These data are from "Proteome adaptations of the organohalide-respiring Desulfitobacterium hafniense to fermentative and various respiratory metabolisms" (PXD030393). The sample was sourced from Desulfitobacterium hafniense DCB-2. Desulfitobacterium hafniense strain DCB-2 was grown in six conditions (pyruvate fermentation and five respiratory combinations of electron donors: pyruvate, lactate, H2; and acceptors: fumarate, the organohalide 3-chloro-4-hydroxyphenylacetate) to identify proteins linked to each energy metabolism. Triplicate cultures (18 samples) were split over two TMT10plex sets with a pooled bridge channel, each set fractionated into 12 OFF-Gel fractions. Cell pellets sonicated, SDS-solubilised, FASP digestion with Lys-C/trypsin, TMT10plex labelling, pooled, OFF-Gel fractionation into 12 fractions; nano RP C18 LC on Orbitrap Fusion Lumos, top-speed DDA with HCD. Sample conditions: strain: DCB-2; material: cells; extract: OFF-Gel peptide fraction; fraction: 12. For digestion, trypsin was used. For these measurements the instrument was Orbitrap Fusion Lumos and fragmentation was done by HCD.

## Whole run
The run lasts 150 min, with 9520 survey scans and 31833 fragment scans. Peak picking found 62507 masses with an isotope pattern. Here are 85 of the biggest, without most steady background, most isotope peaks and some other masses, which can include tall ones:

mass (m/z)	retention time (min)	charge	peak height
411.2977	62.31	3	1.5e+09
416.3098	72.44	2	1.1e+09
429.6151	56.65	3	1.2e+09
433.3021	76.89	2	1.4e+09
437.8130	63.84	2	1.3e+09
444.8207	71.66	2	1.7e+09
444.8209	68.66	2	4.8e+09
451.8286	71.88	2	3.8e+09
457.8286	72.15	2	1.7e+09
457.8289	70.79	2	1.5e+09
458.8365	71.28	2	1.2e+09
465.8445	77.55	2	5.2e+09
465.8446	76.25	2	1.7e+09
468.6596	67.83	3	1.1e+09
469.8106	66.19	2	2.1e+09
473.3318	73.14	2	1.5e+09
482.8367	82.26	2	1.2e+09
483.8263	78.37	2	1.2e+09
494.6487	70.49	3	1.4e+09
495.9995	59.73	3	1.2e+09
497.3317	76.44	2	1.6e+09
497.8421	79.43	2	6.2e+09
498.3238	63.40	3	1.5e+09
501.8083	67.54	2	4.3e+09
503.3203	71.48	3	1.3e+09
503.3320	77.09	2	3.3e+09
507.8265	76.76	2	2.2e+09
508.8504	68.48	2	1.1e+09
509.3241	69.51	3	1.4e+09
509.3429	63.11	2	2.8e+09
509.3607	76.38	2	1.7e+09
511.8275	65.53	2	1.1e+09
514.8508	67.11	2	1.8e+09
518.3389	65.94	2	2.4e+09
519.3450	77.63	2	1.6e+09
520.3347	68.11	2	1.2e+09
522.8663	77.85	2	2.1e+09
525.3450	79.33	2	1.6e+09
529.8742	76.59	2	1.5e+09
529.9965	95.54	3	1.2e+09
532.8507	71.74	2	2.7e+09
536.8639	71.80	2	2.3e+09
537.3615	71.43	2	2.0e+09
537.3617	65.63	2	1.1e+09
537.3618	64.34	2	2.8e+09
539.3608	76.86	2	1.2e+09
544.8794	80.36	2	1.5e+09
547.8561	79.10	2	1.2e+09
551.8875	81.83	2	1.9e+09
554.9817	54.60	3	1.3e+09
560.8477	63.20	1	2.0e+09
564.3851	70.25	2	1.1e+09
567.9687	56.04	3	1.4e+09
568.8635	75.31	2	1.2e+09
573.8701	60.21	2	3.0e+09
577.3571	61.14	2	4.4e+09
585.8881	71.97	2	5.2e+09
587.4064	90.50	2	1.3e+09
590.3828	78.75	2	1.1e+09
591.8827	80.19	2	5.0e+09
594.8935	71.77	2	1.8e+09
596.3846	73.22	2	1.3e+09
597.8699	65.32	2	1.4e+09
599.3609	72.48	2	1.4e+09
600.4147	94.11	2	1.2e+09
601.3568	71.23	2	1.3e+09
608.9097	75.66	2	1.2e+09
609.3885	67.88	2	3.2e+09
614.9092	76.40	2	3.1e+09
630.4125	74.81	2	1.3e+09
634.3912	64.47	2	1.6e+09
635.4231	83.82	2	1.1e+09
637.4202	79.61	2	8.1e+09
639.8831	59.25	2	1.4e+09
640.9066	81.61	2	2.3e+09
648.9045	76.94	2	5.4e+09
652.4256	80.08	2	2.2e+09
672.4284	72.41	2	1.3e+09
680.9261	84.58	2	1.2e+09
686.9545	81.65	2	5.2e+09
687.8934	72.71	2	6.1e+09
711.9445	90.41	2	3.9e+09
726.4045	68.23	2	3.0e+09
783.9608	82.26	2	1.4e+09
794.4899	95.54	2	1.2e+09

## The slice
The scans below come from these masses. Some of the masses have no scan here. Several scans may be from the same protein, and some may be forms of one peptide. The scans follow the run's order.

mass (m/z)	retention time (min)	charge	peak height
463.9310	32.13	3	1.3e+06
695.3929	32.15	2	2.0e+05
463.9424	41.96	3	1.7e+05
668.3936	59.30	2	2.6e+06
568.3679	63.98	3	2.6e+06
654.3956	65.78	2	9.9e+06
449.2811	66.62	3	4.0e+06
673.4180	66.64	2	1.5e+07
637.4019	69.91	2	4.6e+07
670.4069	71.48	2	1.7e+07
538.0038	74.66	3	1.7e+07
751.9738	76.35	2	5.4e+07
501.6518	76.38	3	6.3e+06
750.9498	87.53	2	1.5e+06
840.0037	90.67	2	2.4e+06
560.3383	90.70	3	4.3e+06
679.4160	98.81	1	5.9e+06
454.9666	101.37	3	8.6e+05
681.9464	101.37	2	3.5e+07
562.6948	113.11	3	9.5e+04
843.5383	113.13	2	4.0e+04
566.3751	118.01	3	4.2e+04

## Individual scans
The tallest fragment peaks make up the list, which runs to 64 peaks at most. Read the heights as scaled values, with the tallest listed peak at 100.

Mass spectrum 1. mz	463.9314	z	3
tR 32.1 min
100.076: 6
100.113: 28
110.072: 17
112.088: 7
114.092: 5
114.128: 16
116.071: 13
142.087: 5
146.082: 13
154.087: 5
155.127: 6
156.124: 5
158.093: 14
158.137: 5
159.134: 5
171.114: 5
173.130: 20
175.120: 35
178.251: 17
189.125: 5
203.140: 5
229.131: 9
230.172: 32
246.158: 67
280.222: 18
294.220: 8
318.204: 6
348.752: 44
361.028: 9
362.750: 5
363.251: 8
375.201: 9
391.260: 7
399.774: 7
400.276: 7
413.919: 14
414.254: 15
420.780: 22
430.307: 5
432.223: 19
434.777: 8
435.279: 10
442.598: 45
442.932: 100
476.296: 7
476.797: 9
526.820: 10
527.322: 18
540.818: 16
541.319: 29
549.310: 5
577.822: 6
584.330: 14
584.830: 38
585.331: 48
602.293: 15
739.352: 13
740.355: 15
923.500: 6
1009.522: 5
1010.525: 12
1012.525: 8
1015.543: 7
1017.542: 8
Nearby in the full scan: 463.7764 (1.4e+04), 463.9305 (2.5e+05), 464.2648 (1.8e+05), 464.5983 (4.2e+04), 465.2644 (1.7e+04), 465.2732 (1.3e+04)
Fragment matches: 110.072 = immonium H, 112.088 = immonium R-17, 158.093 = y(1)-17, 175.120 = y(1), 229.131 = y(2)-17, 230.172 = whole tag, 246.158 = y(2), 294.220 = b(1)^2, 362.750 = b(2)^2, 375.201 = y(3), 391.260 = b(3)^2, 434.777 = b(4)^2, 442.598 = precursor-64^3, 602.293 = y(6)-64, 739.352 = y(7)-64
Best candidate: (+229.16)-K(+229.16)HGSM(+15.99)EAR [99%]

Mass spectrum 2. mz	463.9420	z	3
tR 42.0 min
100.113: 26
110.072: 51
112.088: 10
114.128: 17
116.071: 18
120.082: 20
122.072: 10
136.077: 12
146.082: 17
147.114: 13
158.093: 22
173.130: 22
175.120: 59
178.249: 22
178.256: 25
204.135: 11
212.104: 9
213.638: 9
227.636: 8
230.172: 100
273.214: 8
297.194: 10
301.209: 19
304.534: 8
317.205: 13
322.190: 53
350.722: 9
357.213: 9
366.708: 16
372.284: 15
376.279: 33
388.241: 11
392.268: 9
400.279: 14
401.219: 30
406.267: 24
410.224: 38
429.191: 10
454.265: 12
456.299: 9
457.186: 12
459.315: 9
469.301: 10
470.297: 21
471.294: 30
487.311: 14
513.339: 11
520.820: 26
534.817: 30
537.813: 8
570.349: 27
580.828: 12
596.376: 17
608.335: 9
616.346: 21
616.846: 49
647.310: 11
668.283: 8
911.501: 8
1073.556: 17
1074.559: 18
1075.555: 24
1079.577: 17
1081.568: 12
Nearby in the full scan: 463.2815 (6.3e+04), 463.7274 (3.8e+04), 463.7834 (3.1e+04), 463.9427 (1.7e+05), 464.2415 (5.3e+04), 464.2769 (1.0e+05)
Fragment matches: 110.072 = immonium H, 112.088 = immonium R-17, 120.082 = immonium F, 158.093 = y(1)-17, 175.120 = y(1), 227.636 = b(2)^2, 230.172 = whole tag, 317.205 = b(1), 322.190 = y(2), 406.267 = b(3)^2, 454.265 = b(2), 470.297 = b(4)^2, 534.817 = b(5)^2
Best candidate: (+229.16)-SHK(+229.16)QEFR [99%]

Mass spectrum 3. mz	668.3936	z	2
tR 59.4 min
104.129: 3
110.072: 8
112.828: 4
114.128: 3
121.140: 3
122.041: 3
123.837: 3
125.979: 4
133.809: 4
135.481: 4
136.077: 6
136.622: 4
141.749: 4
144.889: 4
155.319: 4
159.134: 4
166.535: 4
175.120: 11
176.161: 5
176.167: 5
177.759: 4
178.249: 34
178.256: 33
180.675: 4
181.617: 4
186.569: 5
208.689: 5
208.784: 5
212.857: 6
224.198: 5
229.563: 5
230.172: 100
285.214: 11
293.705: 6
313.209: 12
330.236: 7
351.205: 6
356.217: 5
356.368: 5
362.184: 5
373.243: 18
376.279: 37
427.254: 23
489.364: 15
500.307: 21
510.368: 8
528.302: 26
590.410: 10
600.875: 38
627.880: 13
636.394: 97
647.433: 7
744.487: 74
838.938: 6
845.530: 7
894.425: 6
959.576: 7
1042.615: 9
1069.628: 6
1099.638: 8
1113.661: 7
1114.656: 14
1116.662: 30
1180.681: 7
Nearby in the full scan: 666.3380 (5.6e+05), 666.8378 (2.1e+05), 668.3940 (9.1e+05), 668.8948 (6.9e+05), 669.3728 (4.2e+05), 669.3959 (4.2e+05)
Fragment matches: 230.172 = whole tag, 376.279 = y(1), 427.254 = b(2)-64, 489.364 = y(2), 528.302 = b(3)-64, 590.410 = y(3), 636.394 = precursor-64^2, 647.433 = y(4), 744.487 = y(5), 845.530 = y(6), 959.576 = y(7)
Best candidate: (+229.16)-M(+15.99)NTPGTIK(+229.16) [99%]

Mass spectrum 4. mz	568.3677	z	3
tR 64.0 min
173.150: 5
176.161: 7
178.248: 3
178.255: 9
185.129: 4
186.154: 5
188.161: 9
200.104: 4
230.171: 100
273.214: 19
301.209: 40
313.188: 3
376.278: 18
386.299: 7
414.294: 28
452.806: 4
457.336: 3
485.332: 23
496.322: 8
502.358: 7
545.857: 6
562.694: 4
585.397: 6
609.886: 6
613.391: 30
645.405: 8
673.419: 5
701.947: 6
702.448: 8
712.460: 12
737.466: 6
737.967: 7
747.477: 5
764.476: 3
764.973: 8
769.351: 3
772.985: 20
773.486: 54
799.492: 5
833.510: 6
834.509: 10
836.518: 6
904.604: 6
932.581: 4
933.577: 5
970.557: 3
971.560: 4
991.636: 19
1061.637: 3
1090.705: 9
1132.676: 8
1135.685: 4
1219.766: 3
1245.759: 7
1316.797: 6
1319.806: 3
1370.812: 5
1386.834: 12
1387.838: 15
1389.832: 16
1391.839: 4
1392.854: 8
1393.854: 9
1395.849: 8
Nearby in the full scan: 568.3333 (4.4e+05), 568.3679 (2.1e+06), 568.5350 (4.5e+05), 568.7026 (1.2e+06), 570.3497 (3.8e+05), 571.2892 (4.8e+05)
Fragment matches: 230.171 = whole tag, 273.214 = a(1), 301.209 = b(1), 313.188 = internal LAQ, 376.278 = y(1), 386.299 = a(2), 414.294 = b(2), 452.806 = y(4)^2, 457.336 = a(3), 485.332 = b(3), 496.322 = y(5)^2, 545.857 = y(6)^2, 562.694 = precursor-17^3, 585.397 = a(4), 609.886 = y(7)^2, 613.391 = b(4), 645.405 = y(8)^2, 701.947 = y(9)^2, 702.448 = y(9)^2 iso1, 712.460 = b(5), 799.492 = b(6), 904.604 = y(4), 970.557 = b(8), 971.560 = b(8) iso1, 991.636 = y(5), 1090.705 = y(6)
Best candidate: (+229.16)-ALAQVSGNK(+229.16)K(+229.16) [99%]

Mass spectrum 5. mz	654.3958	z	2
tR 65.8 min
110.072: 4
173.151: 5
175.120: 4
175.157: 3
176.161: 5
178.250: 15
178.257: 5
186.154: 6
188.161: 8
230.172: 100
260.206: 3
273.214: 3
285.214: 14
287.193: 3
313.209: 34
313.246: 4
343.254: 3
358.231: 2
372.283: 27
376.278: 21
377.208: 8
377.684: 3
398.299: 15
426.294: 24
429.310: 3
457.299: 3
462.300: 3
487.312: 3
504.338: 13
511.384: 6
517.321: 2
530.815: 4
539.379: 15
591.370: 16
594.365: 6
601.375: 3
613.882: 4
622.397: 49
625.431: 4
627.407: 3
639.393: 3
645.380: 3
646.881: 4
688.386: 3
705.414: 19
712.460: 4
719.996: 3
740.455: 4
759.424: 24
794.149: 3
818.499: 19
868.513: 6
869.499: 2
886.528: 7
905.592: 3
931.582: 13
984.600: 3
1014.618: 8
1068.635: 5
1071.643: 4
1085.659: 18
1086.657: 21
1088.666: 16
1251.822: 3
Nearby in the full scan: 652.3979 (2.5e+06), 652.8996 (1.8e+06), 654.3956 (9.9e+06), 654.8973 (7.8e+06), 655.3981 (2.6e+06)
Fragment matches: 230.172 = whole tag, 376.278 = y(1), 377.208 = b(1), 426.294 = b(2)-64, 462.300 = a(2), 487.312 = y(2)-17, 504.338 = y(2), 539.379 = b(3)-64, 591.370 = y(3), 622.397 = precursor-64^2, 688.386 = y(4)-17, 705.414 = y(4), 740.455 = b(5)-64, 818.499 = y(5), 868.513 = b(6)-64, 931.582 = y(6)
Best candidate: (+229.16)-M(+15.99)ILNSQK(+229.16) [99%]

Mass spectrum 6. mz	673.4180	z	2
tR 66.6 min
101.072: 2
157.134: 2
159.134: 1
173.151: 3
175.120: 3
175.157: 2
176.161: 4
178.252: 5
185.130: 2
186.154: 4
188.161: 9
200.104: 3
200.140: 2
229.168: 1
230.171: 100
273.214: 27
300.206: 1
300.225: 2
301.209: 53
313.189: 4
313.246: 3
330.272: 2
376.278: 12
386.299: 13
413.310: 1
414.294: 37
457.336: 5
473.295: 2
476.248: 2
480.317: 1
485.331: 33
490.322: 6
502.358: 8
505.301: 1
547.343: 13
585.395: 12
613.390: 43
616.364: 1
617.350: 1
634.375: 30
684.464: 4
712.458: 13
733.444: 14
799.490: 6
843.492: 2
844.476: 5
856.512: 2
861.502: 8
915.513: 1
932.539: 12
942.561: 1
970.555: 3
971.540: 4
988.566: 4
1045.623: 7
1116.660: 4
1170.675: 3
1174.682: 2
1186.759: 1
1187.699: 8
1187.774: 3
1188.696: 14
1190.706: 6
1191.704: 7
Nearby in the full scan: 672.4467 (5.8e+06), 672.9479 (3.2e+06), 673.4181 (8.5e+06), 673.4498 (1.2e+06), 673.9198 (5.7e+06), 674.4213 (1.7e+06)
Against scan 4, this peptide measures about 357.26 Da lighter. Shared peaks include scan 4's b(1), b(2), b(3), b(4), b(5), b(6), b(8) and y(1). Shifted by that mass: that scan's y(4) to 547.343 (y(3) here), y(5) to 634.375 (y(4) here), y(6) to 733.444 (y(5) here).
Fragment matches: 101.072 = immonium Q, 157.134 = internal LA-28, 185.130 = internal LA, 200.104 = internal AQ, 230.171 = whole tag, 273.214 = a(1), 301.209 = b(1), 313.189 = internal LAQ, 376.278 = y(1), 386.299 = a(2), 414.294 = b(2), 457.336 = a(3), 473.295 = y(2)-17, 485.331 = b(3), 490.322 = y(2), 547.343 = y(3), 585.395 = a(4), 613.390 = b(4), 616.364 = y(4)-18, 617.350 = y(4)-17, 634.375 = y(4), 684.464 = a(5), 712.458 = b(5), 733.444 = y(5), 799.490 = b(6), 843.492 = y(6)-18, 844.476 = y(6)-17, 856.512 = b(7), 861.502 = y(6), 915.513 = y(7)-17, 932.539 = y(7), 942.561 = a(8), 970.555 = b(8), 1045.623 = y(8)
Best candidate: (+229.16)-ALAQVSGNK(+229.16) [99%]

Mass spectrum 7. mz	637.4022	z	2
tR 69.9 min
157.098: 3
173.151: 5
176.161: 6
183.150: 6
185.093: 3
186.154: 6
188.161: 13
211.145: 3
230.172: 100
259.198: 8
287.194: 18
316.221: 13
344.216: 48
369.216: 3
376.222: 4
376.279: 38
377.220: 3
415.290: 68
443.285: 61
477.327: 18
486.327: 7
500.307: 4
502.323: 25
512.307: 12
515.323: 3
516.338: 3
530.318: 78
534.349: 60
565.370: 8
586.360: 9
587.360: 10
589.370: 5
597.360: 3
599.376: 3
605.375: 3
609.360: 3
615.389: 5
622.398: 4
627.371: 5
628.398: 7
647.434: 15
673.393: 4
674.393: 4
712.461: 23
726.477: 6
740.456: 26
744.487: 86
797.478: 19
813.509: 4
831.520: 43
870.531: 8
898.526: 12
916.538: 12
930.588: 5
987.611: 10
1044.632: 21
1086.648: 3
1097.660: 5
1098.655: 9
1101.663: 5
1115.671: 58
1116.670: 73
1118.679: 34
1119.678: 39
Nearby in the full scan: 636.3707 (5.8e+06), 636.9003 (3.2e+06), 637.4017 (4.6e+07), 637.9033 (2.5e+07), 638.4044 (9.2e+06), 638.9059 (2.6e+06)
Fragment matches: 157.098 = internal GV, 183.150 = internal PL-28, 185.093 = internal SP, 211.145 = internal PL, 230.172 = whole tag, 259.198 = a(1), 287.194 = b(1), 316.221 = a(2), 344.216 = b(2), 369.216 = internal PLGT, 376.279 = y(1), 415.290 = a(3), 443.285 = b(3), 477.327 = y(2), 502.323 = a(4), 512.307 = b(4)-18, 516.338 = y(3)-18, 530.318 = b(4), 534.349 = y(3), 599.376 = a(5), 609.360 = b(5)-18, 627.371 = b(5), 628.398 = precursor-18^2, 647.434 = y(4), 712.461 = a(6), 726.477 = y(5)-18, 740.456 = b(6), 744.487 = y(5), 797.478 = b(7), 813.509 = y(6)-18, 831.520 = y(6), 870.531 = a(8), 898.526 = b(8), 930.588 = y(7), 987.611 = y(8)
Best candidate: (+229.16)-GGVSPLGTK(+229.16) [99%]

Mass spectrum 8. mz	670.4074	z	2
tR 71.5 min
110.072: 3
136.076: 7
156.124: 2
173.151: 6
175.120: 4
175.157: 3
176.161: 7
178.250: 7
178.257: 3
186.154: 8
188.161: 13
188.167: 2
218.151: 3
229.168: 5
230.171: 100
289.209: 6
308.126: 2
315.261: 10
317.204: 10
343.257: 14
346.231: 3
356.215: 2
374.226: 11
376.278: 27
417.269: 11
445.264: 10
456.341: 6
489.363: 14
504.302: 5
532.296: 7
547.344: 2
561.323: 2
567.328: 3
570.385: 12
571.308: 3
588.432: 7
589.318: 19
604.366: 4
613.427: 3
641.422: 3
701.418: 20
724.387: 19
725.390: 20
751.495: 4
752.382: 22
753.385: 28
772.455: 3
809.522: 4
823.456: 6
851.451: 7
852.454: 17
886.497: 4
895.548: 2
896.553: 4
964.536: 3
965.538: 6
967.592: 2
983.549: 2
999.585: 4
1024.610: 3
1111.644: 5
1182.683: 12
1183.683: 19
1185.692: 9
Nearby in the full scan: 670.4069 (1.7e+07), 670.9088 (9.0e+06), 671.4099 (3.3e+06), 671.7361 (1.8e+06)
Fragment matches: 136.076 = immonium Y, 230.171 = whole tag, 289.209 = a(1), 308.126 = internal SGY, 317.204 = b(1), 346.231 = a(2), 356.215 = b(2)-18, 374.226 = b(2), 376.278 = y(1), 417.269 = a(3), 445.264 = b(3), 489.363 = y(2), 504.302 = a(4), 532.296 = b(4), 561.323 = a(5), 571.308 = b(5)-18, 588.432 = y(3), 589.318 = b(5), 724.387 = a(6), 751.495 = y(4), 752.382 = b(6), 823.456 = a(7), 851.451 = b(7), 895.548 = y(6), 964.536 = b(8)
Best candidate: (+229.16)-SGASGYVLK(+229.16) [99%]

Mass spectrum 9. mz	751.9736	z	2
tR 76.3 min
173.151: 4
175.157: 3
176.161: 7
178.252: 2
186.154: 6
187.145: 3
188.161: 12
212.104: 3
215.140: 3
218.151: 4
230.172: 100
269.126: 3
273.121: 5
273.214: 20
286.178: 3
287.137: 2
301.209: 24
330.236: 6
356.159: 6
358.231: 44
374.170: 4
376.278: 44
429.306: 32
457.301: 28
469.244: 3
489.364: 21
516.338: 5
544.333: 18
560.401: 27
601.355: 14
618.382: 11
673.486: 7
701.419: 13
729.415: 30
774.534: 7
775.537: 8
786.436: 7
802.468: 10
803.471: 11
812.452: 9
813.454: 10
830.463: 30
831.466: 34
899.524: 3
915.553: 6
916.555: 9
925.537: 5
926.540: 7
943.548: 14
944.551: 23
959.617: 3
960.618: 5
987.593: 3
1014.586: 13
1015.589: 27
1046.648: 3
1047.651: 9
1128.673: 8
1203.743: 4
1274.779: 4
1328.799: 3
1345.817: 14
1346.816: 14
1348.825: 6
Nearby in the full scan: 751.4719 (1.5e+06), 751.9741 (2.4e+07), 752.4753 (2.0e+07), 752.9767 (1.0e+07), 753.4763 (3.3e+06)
Fragment matches: 187.145 = internal TI-28, 215.140 = internal TI, 230.172 = whole tag, 269.126 = internal GQT-18, 273.121 = internal SGQ, 273.214 = a(1), 286.178 = internal TIA, 287.137 = internal GQT, 301.209 = b(1), 330.236 = a(2), 358.231 = b(2), 374.170 = internal SGQT, 376.278 = y(1), 429.306 = a(3), 457.301 = b(3), 489.364 = y(2), 516.338 = a(4), 544.333 = b(4), 560.401 = y(3), 601.355 = b(5), 673.486 = y(4), 701.419 = a(6), 729.415 = b(6), 774.534 = y(5), 802.468 = a(7), 812.452 = b(7)-18, 830.463 = b(7), 915.553 = a(8), 925.537 = b(8)-18, 943.548 = b(8), 959.617 = y(7), 1014.586 = b(9), 1046.648 = y(8)
Best candidate: (+229.16)-AGVSGQTIAIK(+229.16) [99%]

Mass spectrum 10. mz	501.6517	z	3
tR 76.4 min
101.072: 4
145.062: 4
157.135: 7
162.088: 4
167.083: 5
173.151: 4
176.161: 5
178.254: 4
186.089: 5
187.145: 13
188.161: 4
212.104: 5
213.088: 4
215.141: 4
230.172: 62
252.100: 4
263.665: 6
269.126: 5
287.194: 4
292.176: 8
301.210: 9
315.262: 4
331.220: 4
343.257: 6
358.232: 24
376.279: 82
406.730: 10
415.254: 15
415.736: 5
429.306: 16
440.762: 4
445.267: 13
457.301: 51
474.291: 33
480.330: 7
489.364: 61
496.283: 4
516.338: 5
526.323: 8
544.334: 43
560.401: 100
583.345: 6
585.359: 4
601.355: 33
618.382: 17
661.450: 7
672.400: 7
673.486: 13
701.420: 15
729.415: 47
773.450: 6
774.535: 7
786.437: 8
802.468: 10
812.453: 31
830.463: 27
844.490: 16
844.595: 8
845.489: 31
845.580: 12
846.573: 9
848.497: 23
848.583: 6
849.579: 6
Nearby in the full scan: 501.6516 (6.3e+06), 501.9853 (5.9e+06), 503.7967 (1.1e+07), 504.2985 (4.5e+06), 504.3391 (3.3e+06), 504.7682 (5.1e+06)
Same neutral mass as scan 9, at another charge and at about the same time. Shared peaks include that scan's b(5), b(6), b(7), y(1), y(2), y(3), y(4) and y(5).
Fragment matches: 101.072 = immonium Q, 145.062 = internal SG, 186.089 = internal GQ, 187.145 = internal TI-28, 215.141 = internal TI, 230.172 = whole tag, 301.210 = b(1), 358.232 = b(2), 376.279 = y(1), 429.306 = a(3), 457.301 = b(3), 489.364 = y(2), 516.338 = a(4), 526.323 = b(4)-18, 544.334 = b(4), 560.401 = y(3), 583.345 = b(5)-18, 601.355 = b(5), 673.486 = y(4), 701.420 = a(6), 729.415 = b(6), 774.535 = y(5), 802.468 = a(7), 812.453 = b(7)-18, 830.463 = b(7)
Best candidate: (+229.16)-AGVSGQTIAIK(+229.16) [99%]

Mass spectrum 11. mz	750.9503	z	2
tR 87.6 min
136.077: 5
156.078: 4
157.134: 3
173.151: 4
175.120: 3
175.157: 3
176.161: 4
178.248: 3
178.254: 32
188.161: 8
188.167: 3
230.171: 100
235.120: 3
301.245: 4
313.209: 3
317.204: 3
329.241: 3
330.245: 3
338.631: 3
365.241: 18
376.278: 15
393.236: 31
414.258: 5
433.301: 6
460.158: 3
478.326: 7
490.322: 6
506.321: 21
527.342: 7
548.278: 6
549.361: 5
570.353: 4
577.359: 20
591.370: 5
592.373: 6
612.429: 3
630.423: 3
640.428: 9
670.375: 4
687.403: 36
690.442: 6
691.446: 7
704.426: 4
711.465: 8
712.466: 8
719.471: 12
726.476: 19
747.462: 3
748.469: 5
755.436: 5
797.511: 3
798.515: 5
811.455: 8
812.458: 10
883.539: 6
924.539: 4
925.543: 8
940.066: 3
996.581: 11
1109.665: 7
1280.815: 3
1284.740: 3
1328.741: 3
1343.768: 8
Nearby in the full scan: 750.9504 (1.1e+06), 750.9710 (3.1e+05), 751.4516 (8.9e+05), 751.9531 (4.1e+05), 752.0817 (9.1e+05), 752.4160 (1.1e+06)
Fragment matches: 136.077 = immonium Y, 230.171 = whole tag, 365.241 = a(1), 376.278 = y(1), 393.236 = b(1), 478.326 = a(2), 490.322 = y(2), 506.321 = b(2), 549.361 = a(3), 577.359 = b(3), 591.370 = y(3), 690.442 = b(4), 719.471 = a(5), 747.462 = b(5), 811.455 = y(5), 924.539 = y(6)
Best candidate: (+229.16)-YIALGYTNK(+229.16) [99%]

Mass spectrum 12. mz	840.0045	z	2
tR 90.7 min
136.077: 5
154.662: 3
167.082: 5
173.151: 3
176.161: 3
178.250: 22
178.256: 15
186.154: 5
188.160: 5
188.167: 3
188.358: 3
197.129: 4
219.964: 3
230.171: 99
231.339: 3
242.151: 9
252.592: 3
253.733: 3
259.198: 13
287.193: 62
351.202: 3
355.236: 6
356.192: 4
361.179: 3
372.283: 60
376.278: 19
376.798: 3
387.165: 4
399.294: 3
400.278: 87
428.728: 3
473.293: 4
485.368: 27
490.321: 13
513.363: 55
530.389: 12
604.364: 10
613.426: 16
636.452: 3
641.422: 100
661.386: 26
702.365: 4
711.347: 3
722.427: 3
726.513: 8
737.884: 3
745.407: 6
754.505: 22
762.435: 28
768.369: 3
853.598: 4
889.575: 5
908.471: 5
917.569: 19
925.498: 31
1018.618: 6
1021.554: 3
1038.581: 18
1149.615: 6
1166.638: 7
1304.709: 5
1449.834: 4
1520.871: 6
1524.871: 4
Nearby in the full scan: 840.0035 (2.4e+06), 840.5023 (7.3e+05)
Fragment matches: 136.077 = immonium Y, 230.171 = whole tag, 242.151 = internal IQ, 259.198 = a(1), 287.193 = b(1), 355.236 = internal LIQ, 372.283 = a(2), 376.278 = y(1), 387.165 = internal TGNN, 400.278 = b(2), 473.293 = y(2)-17, 485.368 = a(3), 490.321 = y(2), 513.363 = b(3), 604.364 = y(3), 613.426 = a(4), 641.422 = b(4), 661.386 = y(4), 726.513 = a(5), 745.407 = y(5)-17, 754.505 = b(5), 762.435 = y(5), 889.575 = a(6), 908.471 = y(6)-17, 917.569 = b(6), 925.498 = y(6), 1018.618 = b(7), 1021.554 = y(7)-17, 1038.581 = y(7), 1149.615 = y(8)-17, 1166.638 = y(8)
Best candidate: (+229.16)-GLIQIYTGNNK(+229.16) [99%]

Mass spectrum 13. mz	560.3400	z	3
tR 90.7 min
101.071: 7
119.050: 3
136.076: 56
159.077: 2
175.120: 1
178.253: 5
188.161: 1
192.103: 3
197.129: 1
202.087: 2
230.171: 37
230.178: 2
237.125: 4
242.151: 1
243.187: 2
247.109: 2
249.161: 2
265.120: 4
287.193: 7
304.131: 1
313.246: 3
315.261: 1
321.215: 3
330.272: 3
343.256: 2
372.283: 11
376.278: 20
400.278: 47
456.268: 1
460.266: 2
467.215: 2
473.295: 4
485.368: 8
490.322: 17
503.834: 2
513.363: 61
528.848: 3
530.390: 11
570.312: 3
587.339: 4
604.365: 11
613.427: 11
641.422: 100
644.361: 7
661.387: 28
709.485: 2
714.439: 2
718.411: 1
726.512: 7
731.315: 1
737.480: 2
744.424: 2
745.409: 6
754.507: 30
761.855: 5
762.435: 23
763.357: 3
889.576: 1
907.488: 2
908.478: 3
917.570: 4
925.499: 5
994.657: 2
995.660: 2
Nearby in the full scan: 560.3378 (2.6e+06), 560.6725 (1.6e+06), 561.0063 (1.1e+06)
Same neutral mass as scan 12, at another charge and at about the same time. Shared peaks include scan 12's b(5), b(6), y(1), y(2), y(3), y(4), y(5) and y(6).
Fragment matches: 101.071 = immonium Q, 136.076 = immonium Y, 159.077 = internal TG, 230.171 = whole tag, 237.125 = internal YT-28, 242.151 = internal IQ, 247.109 = internal YT-18, 265.120 = internal YT, 287.193 = b(1), 372.283 = a(2), 376.278 = y(1), 400.278 = b(2), 473.295 = y(2)-17, 485.368 = a(3), 490.322 = y(2), 513.363 = b(3), 587.339 = y(3)-17, 604.365 = y(3), 613.427 = a(4), 641.422 = b(4), 644.361 = y(4)-17, 661.387 = y(4), 726.512 = a(5), 737.480 = b(5)-17, 744.424 = y(5)-18, 745.409 = y(5)-17, 754.507 = b(5), 762.435 = y(5), 889.576 = a(6), 907.488 = y(6)-18, 908.478 = y(6)-17, 917.570 = b(6), 925.499 = y(6)
Best candidate: (+229.16)-GLIQIYTGNNK(+229.16) [99%]

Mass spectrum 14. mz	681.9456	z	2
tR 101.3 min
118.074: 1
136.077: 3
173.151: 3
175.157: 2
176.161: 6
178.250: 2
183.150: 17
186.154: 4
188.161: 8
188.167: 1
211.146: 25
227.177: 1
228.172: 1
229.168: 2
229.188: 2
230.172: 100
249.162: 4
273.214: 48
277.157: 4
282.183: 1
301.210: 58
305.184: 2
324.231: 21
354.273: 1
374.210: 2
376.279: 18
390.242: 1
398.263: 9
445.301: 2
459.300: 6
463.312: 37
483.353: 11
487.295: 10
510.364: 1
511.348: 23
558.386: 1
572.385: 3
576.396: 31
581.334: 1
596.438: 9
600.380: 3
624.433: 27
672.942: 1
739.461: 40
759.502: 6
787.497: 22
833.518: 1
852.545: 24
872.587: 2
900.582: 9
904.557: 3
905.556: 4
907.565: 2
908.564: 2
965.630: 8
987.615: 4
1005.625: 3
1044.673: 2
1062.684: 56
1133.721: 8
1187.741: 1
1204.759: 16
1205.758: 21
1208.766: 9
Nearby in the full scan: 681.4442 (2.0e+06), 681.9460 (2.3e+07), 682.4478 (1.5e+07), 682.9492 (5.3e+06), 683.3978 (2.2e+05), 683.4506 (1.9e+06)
Fragment matches: 136.077 = immonium Y, 183.150 = internal PL-28, 211.146 = internal PL, 227.177 = internal LL, 230.172 = whole tag, 249.162 = internal LY-28, 273.214 = a(1), 277.157 = internal LY, 301.210 = b(1), 324.231 = internal PLL, 376.279 = y(1), 390.242 = internal LLY, 398.263 = b(2), 445.301 = y(2)-18, 463.312 = y(2), 483.353 = a(3), 487.295 = internal PLLY, 511.348 = b(3), 558.386 = y(3)-18, 576.396 = y(3), 596.438 = a(4), 600.380 = internal PLLYL, 624.433 = b(4), 672.942 = precursor-18^2, 739.461 = y(4), 759.502 = a(5), 787.497 = b(5), 852.545 = y(5), 872.587 = a(6), 900.582 = b(6), 965.630 = y(6), 987.615 = b(7), 1044.673 = y(7)-18, 1062.684 = y(7)
Best candidate: (+229.16)-APLLYLSK(+229.16) [99%]

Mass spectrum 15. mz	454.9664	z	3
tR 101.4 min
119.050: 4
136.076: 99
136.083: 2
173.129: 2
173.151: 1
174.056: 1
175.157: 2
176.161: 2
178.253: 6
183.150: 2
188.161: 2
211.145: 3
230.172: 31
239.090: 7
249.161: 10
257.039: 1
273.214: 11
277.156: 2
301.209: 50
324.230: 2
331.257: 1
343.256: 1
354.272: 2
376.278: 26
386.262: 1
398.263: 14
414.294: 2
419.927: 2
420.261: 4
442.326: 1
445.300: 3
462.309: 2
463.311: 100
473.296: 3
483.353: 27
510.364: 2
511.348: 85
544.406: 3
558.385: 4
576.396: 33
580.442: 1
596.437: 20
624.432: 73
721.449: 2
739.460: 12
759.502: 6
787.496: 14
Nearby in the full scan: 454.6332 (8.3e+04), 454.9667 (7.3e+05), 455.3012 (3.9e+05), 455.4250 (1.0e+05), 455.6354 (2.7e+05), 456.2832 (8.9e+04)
Same neutral mass as scan 14, in a different charge state and at about the same time. The peaks in common include that scan's b(2), b(3), b(4), b(5), y(1), y(2), y(3) and y(4).
Fragment matches: 136.076 = immonium Y, 183.150 = internal PL-28, 211.145 = internal PL, 230.172 = whole tag, 249.161 = internal LY-28, 273.214 = a(1), 277.156 = internal LY, 301.209 = b(1), 324.230 = internal PLL, 376.278 = y(1), 398.263 = b(2), 445.300 = y(2)-18, 463.311 = y(2), 483.353 = a(3), 511.348 = b(3), 558.385 = y(3)-18, 576.396 = y(3), 596.437 = a(4), 624.432 = b(4), 721.449 = y(4)-18, 739.460 = y(4), 759.502 = a(5), 787.496 = b(5)
Best candidate: (+229.16)-APLLYLSK(+229.16) [99%]

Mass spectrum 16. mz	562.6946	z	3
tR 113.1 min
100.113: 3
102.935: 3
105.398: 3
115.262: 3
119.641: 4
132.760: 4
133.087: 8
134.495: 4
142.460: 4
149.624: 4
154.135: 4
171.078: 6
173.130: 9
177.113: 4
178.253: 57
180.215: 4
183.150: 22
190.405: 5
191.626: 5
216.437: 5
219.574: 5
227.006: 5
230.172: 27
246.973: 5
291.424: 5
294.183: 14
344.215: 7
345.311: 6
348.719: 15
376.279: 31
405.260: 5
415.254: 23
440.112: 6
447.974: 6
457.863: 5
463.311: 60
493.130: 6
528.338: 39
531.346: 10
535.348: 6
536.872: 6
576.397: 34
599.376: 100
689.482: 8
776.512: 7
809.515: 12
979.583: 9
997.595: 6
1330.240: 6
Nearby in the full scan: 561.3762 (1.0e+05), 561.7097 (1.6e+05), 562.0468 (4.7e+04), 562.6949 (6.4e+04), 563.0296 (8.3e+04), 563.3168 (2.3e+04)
Fragment matches: 230.172 = whole tag, 344.215 = b(1), 376.279 = y(1), 415.254 = b(2), 463.311 = y(2), 528.338 = b(3), 535.348 = y(8)-18^2, 576.397 = y(3), 599.376 = b(4), 689.482 = y(4), 776.512 = y(5), 809.515 = b(6), 979.583 = b(8)-18, 997.595 = b(8)
Best candidate: (+229.16)-NALAPITSLISK(+229.16) [99%]

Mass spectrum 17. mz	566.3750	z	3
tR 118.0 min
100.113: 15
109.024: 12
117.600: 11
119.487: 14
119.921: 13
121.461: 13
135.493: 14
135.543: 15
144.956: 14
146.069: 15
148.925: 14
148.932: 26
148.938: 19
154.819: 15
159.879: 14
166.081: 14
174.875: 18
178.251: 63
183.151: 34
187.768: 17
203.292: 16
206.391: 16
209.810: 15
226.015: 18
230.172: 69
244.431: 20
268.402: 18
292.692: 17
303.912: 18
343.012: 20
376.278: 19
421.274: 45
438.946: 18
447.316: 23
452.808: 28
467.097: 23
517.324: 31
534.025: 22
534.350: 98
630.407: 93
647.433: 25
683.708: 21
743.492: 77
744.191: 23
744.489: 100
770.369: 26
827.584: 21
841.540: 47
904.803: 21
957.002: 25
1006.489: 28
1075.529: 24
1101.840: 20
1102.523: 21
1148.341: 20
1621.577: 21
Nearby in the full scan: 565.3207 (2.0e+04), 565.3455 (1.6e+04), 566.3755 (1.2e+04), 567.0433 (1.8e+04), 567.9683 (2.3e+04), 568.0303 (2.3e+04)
Fragment matches: 230.172 = whole tag, 376.278 = y(1), 421.274 = y(6)^2, 447.316 = y(2), 517.324 = b(3), 534.350 = y(3), 630.407 = b(4), 647.433 = y(4), 743.492 = b(5), 744.489 = y(5), 841.540 = y(6)
Best candidate: (+229.16)-SLSLILPPLSAK(+229.16) [99%]

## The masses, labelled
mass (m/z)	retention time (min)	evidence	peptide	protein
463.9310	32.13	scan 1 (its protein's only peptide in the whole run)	(+229.16)-K(+229.16)HGSM(+15.99)EAR	Metal dependent phosphohydrolase (B8G1A2) (rests on one peptide)
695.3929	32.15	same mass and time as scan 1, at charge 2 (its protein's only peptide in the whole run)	(+229.16)-K(+229.16)HGSM(+15.99)EAR	Metal dependent phosphohydrolase (B8G1A2) (rests on one peptide)
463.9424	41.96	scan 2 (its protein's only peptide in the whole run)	(+229.16)-SHK(+229.16)QEFR	hisZ (rests on one peptide)
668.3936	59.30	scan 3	(+229.16)-M(+15.99)NTPGTIK(+229.16)	4-alpha-glucanotransferase (B8G1G2)
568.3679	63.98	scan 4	(+229.16)-ALAQVSGNK(+229.16)K(+229.16)	Cys-tRNA(Pro)/Cys-tRNA(Cys) deacylase (B8G0D7)
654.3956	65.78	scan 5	(+229.16)-M(+15.99)ILNSQK(+229.16)	Stage 0 sporulation protein A homolog (B8G172)
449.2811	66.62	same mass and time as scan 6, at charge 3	(+229.16)-ALAQVSGNK(+229.16)	Cys-tRNA(Pro)/Cys-tRNA(Cys) deacylase (B8G0D7)
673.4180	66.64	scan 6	(+229.16)-ALAQVSGNK(+229.16)	Cys-tRNA(Pro)/Cys-tRNA(Cys) deacylase (B8G0D7)
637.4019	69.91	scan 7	(+229.16)-GGVSPLGTK(+229.16)	Cys-tRNA(Pro)/Cys-tRNA(Cys) deacylase (B8G0D7)
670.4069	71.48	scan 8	(+229.16)-SGASGYVLK(+229.16)	Stage 0 sporulation protein A homolog (B8G172)
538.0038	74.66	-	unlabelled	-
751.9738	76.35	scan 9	(+229.16)-AGVSGQTIAIK(+229.16)	queC (or a close relative)
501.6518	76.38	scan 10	(+229.16)-AGVSGQTIAIK(+229.16)	queC (or a close relative)
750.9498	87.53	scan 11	(+229.16)-YIALGYTNK(+229.16)	Stage 0 sporulation protein A homolog (B8G172)
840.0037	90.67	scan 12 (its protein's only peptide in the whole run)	(+229.16)-GLIQIYTGNNK(+229.16)	Cob(I)alamin adenosyltransferase (B8FYV8) (rests on one peptide)
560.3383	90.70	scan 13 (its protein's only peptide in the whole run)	(+229.16)-GLIQIYTGNNK(+229.16)	Cob(I)alamin adenosyltransferase (B8FYV8) (rests on one peptide)
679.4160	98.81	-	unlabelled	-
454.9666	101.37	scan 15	(+229.16)-APLLYLSK(+229.16)	queC (or a close relative)
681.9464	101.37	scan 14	(+229.16)-APLLYLSK(+229.16)	queC (or a close relative)
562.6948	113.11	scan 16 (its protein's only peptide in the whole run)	(+229.16)-NALAPITSLISK(+229.16)	Uncharacterized protein (B8FT89) (rests on one peptide)
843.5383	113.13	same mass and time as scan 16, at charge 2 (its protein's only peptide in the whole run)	(+229.16)-NALAPITSLISK(+229.16)	Uncharacterized protein (B8FT89) (rests on one peptide)
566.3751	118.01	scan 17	(+229.16)-SLSLILPPLSAK(+229.16)	4-alpha-glucanotransferase (B8G1G2)

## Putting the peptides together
- Scans 3 and 17: 2 peptides of 4-alpha-glucanotransferase (Dhaf_3195, B8G1G2). These scans cover residues 646-657 and 1155-1162 of its 1193 residues.
- Scans 4, 6 and 7: 3 peptides of Cys-tRNA(Pro)/Cys-tRNA(Cys) deacylase (Dhaf_4879, B8G0D7). These scans cover residues 77-86 and 104-112 of its 162 residues.
- Scans 5, 8 and 11: 3 peptides of Stage 0 sporulation protein A homolog (Dhaf_1230, B8G172). These scans cover residues 22-28, 98-106 and 163-171 of its 215 residues.
- Scans 9, 10, 14 and 15: 2 peptides of 7-cyano-7-deazaguanine synthase (queC, B8G1I4). These scans cover residues 148-166 of its 233 residues. Each could also come from a close relative.